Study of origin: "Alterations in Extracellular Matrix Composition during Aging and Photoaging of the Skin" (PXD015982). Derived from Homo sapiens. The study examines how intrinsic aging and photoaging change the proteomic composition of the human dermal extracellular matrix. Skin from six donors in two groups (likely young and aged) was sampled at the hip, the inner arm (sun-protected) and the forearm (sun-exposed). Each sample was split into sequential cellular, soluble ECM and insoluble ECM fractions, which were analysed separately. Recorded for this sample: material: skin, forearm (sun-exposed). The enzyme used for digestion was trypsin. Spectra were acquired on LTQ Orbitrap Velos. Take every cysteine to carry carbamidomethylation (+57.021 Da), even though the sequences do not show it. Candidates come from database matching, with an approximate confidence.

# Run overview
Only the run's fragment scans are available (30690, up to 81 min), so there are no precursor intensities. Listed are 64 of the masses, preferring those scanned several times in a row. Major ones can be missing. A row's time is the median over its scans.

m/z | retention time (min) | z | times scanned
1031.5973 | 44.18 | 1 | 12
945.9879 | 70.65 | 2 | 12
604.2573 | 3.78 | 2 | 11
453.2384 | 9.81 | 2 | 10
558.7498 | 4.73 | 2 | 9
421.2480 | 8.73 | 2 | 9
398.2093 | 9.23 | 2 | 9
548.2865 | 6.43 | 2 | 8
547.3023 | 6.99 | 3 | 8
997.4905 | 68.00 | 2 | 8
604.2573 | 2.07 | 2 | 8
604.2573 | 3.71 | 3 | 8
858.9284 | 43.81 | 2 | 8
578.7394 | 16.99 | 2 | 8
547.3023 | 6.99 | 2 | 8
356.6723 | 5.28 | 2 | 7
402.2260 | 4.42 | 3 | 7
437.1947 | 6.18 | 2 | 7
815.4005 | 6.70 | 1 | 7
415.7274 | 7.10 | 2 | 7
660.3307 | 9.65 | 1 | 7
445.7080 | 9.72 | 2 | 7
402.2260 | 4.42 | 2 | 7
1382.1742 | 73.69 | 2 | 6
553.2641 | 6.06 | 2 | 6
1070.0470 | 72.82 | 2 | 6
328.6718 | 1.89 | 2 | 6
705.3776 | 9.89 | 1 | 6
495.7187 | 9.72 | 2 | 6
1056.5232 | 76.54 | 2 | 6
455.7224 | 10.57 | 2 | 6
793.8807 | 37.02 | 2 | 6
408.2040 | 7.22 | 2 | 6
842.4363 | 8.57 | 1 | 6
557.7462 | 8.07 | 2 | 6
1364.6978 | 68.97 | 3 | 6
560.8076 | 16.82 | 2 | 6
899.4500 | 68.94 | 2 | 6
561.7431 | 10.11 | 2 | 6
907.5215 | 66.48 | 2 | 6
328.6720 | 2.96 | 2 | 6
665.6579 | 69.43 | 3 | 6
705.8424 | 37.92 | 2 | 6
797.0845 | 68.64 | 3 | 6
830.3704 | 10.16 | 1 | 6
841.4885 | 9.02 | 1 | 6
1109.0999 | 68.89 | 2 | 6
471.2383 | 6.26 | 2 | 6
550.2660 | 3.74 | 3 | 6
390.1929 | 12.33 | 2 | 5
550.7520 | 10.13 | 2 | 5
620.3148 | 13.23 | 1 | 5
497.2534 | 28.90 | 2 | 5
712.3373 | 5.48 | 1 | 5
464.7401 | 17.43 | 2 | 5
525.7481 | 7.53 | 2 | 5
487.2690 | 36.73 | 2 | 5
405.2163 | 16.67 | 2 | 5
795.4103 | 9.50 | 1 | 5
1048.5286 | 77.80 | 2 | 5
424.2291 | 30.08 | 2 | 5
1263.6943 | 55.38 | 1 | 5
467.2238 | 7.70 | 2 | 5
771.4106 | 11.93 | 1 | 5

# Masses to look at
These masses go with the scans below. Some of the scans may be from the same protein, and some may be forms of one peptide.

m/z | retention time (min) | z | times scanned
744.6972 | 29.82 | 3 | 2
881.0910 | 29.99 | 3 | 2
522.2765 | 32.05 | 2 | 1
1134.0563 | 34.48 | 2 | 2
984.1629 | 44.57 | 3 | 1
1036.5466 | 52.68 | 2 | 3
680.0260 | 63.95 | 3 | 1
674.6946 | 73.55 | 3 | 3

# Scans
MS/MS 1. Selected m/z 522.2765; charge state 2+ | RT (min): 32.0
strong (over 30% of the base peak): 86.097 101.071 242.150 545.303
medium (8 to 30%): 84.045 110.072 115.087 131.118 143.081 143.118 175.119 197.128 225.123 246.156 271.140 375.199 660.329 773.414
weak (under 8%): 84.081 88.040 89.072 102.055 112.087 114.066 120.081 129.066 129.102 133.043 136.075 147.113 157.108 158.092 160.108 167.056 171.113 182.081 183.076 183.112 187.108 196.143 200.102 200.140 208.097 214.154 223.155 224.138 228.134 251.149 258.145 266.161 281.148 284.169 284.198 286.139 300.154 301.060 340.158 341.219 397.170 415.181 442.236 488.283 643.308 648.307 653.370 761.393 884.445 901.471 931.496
Peak annotations:
* 175.12 = y1 +R
* 246.16 = y2 +A
* 375.20 = y3 +E
* 488.28 = y4 +L
* 545.30 = y5 +G
* 660.33 = y6 +D
* 773.41 = y7 +L
* 901.47 = y8 +Q
* 143.08 = b2 +AA
* 271.14 = b3 +Q
* 157.11 = y1-H2O
* 158.09 = y1-NH3
* 643.31 = y6-NH3
* 884.45 = y8-NH3
* 442.24 = y8-H2O++
* 115.09 = a2
* 143.12 = internal GL-CO
* 171.11 = internal GL
* 200.10 = internal AQ
* 214.15 = internal QL-CO
* 242.15 = internal QL
* 286.14 = internal LDG
* 300.15 = internal GLE
* 415.18 = internal DGLE
* 84.05 = imm. E-H2O
* 86.10 = imm. L/I
* 88.04 = imm. D
* 101.07 = imm. Q
* 102.06 = imm. E
* 112.09 = imm. R-NH3
Proposed sequence: AAQLDGLEAR
Confidence: very high

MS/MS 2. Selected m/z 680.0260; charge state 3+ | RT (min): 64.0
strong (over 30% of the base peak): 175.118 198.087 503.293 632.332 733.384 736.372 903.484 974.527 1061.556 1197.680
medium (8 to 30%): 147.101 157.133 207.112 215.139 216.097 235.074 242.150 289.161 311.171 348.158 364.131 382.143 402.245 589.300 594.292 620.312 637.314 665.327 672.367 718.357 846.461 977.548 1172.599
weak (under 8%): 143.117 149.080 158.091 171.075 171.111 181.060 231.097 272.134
Peak annotations:
* 175.12 = y1 +R
* 289.16 = y2 +N
* 402.25 = y3 +L
* 503.29 = y4 +T
* 632.33 = y5 +E
* 733.38 = y6 +T
* 846.46 = y7 +L
* 903.48 = y8 +G
* 974.53 = y9 +A
* 1061.56 = y10 +S
* 382.14 = b3 +FSM(ox)
* 594.29 = b5 +LV
* 665.33 = b6 +A
* 736.37 = b7 +A
* 158.09 = y1-NH3
* 272.13 = y2-NH3
* 1172.60 = y11-NH3
* 364.13 = b3-H2O
* 672.37 = b7-CH4SO
* 718.36 = b7-H2O
* 207.11 = a2
* 143.12 = internal VA-CO
* 171.11 = internal VA
* 198.09 = internal QS-H2O
* 215.14 = internal LT
* 216.10 = internal QS
* 231.10 = internal TE
* 235.07 = internal SM(ox)
* 242.15 = internal IQ
* 348.16 = internal SM(ox)L
Proposed sequence: FSM(ox)LVAAIQSAGLTETLNR
Confidence: very high

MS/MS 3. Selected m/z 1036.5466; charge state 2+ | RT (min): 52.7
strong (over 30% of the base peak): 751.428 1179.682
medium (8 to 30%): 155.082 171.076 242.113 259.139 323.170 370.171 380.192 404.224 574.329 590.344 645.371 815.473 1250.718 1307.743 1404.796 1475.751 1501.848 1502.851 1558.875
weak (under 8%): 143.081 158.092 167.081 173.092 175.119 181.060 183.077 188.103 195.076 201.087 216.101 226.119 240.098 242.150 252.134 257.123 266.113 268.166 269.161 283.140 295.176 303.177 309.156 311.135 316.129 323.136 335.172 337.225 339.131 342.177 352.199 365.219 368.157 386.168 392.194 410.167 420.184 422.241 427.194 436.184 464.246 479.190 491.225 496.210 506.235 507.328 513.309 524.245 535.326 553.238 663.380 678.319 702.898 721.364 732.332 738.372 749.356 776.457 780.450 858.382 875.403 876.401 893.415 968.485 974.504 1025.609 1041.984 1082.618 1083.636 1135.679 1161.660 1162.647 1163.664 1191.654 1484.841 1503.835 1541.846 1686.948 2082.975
Peak annotations:
* 175.12 = y1 +R
* 303.18 = y3 +GA
* 404.22 = y4 +T
* 574.33 = y6 +GI
* 645.37 = y7 +A
* 815.47 = y9 +GI
* 1025.61 = y11 +PL
* 1082.62 = y12 +G
* 1179.68 = y13 +P
* 590.34 = y13++
* 1250.72 = y14 +A
* 1307.74 = y15 +G
* 1404.80 = y16 +P
* 702.90 = y16++
* 1501.85 = y17 +P
* 751.43 = y17++
* 1558.88 = y18 +G
* 1686.95 = y19 +Q
* 386.17 = b5
* 893.42 = b11
* 158.09 = y1-NH3
* 1161.66 = y13-H2O
* 1162.65 = y13-NH3
* 1484.84 = y17-NH3
* 1541.85 = y18-NH3
* 240.10 = b3-H2O
* 368.16 = b5-H2O
* 496.21 = b6-H2O
* 553.24 = b7-H2O
* 875.40 = b11-H2O
* 143.08 = internal P(ox)G-CO
* 155.08 = internal GP
* 171.08 = internal P(ox)G
* 173.09 = internal SP(ox)-CO
* 183.08 = internal SP(ox)-H2O
* 201.09 = internal SP(ox)
* 226.12 = internal PGA
* 242.11 = internal P(ox)GA
* 242.15 = internal GIA
* 252.13 = internal GPP
* 257.12 = internal GAQ
* 268.17 = internal GPL
* 283.14 = internal QGP
* 309.16 = internal GPPG
* 323.17 = internal PPGA
* 365.22 = internal PGPL
* 370.17 = internal P(ox)GAQ
* 380.19 = internal QGPP
* 422.24 = internal PGPLG
* 427.19 = internal P(ox)GAQG
* 524.25 = internal P(ox)GAQGP
* 535.33 = internal PGPLGI
* 1502.85 = y17 iso1
Proposed sequence: GSP(ox)GAQGPPGAPGPLGIAGITGAR
Confidence: moderate

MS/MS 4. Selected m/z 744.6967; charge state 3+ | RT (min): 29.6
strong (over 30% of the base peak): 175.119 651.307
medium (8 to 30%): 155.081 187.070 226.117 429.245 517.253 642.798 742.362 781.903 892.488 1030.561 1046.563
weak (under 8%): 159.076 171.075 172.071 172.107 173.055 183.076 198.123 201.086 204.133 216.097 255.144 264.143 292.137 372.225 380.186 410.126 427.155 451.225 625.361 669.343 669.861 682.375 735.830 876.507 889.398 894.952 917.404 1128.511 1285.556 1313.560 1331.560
Peak annotations:
* 204.13 = y2 +GK
* 372.23 = y4 +PA
* 429.25 = y5 +G
* 625.36 = y7 +PV
* 682.38 = y8 +G
* 892.49 = y10 +PP(ox)
* 1046.56 = y12 +PG
* 669.34 = y15++ +PGH
* 781.90 = y18++ +PGA
* 187.07 = b2 +GE
* 427.16 = b5-H2O
* 159.08 = a2
* 226.12 = internal PGA
* 292.14 = internal PGH
* 451.23 = internal PGAPGA
Proposed sequence: GENGSPGAPGAPGHPGPP(ox)GPVGPAGK
Confidence: very low

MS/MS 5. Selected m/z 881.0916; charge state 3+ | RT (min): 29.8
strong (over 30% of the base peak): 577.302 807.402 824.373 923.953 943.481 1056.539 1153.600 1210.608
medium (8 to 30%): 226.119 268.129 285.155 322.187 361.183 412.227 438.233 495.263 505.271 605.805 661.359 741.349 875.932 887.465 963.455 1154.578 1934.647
Peak annotations: none
Proposed sequence: none found

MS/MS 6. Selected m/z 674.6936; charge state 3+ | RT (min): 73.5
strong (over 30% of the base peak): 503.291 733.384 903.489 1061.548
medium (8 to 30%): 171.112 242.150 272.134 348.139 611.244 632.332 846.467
Compared with scan 2, the neutral mass is about 16.00 Da lighter. Recurring here: scan 2's y4, y5, y6, y7, y8 and y10.
Peak annotations:
* 503.29 = y4
* 632.33 = y5 +E
* 733.38 = y6 +T
* 846.47 = y7 +L
* 903.49 = y8 +G
* 1061.55 = y10 +SA
* 272.13 = y2-NH3
* 348.14 = b3-H2O
* 171.11 = internal VA
* 242.15 = internal IQ
Proposed sequence: FSMLVAAIQSAGLTETLNR
Confidence: high

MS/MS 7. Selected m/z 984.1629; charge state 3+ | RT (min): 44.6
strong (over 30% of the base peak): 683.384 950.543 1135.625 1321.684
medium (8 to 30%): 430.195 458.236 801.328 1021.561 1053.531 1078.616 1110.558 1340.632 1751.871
Peak annotations:
* 683.38 = y7
* 950.54 = y10 +PGL
* 1078.62 = y12 +GA
* 1135.63 = y13 +G
* 1321.68 = y15 +GE
* 430.20 = internal DKGE
Proposed sequence: GPTGPIGPP(ox)GP(ox)AGQP(ox)GDKGEGGAPGLP(ox)GIAGPR
Confidence: very low
Alternatives: GP(ox)TGPIGPP(ox)GPAGQP(ox)GDKGEGGAPGLP(ox)GIAGPR - very low; GPTGP(ox)IGPP(ox)GPAGQP(ox)GDKGEGGAPGLP(ox)GIAGPR - very low; GPTGPIGP(ox)P(ox)GPAGQP(ox)GDKGEGGAPGLP(ox)GIAGPR - very low
Same sequence; the site is what is uncertain.

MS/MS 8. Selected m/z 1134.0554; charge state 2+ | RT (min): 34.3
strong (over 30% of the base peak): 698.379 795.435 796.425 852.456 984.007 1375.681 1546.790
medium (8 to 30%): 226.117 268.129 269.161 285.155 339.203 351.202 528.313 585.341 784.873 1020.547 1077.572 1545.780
Peak annotations:
* 528.31 = y5
* 585.34 = y6 +G
* 698.38 = y7 +P(ox)
* 795.44 = y8 +P
* 852.46 = y9 +G
* 1020.55 = y11 +PA
* 1077.57 = y12 +G
* 1545.78 = y18
* 984.01 = y23++
* 226.12 = internal PQ
* 268.13 = internal GPP(ox)
* 285.16 = internal QGV
* 351.20 = internal PPGV
Proposed sequence: GEGGPPGVAGPP(ox)GGSGPAGPP(ox)GPQGVK
Confidence: very low
Alternatives: GEGGPP(ox)GVAGPPGGSGPAGPP(ox)GPQGVK - very low; GEGGPPGVAGP(ox)PGGSGPAGPP(ox)GPQGVK - very low
Same sequence; the site is what is uncertain.

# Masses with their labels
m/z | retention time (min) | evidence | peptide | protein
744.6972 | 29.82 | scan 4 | GENGSPGAPGAPGHPGPP(ox)GPVGPAGK (only a guess) | COL3A1, if the peptide is right
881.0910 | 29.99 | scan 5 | no label | -
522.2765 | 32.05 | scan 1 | AAQLDGLEAR | LAMB2
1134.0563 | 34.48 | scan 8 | GEGGPPGVAGPP(ox)GGSGPAGPP(ox)GPQGVK (only a guess) | COL3A1, if the peptide is right
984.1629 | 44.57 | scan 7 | GPTGPIGPP(ox)GP(ox)AGQP(ox)GDKGEGGAPGLP(ox)GIAGPR (only a guess) | COL3A1, if the peptide is right
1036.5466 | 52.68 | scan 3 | GSP(ox)GAQGPPGAPGPLGIAGITGAR (uncertain) | COL3A1, if the peptide is right
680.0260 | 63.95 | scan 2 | FSM(ox)LVAAIQSAGLTETLNR | TGFBI
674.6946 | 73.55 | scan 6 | FSMLVAAIQSAGLTETLNR | TGFBI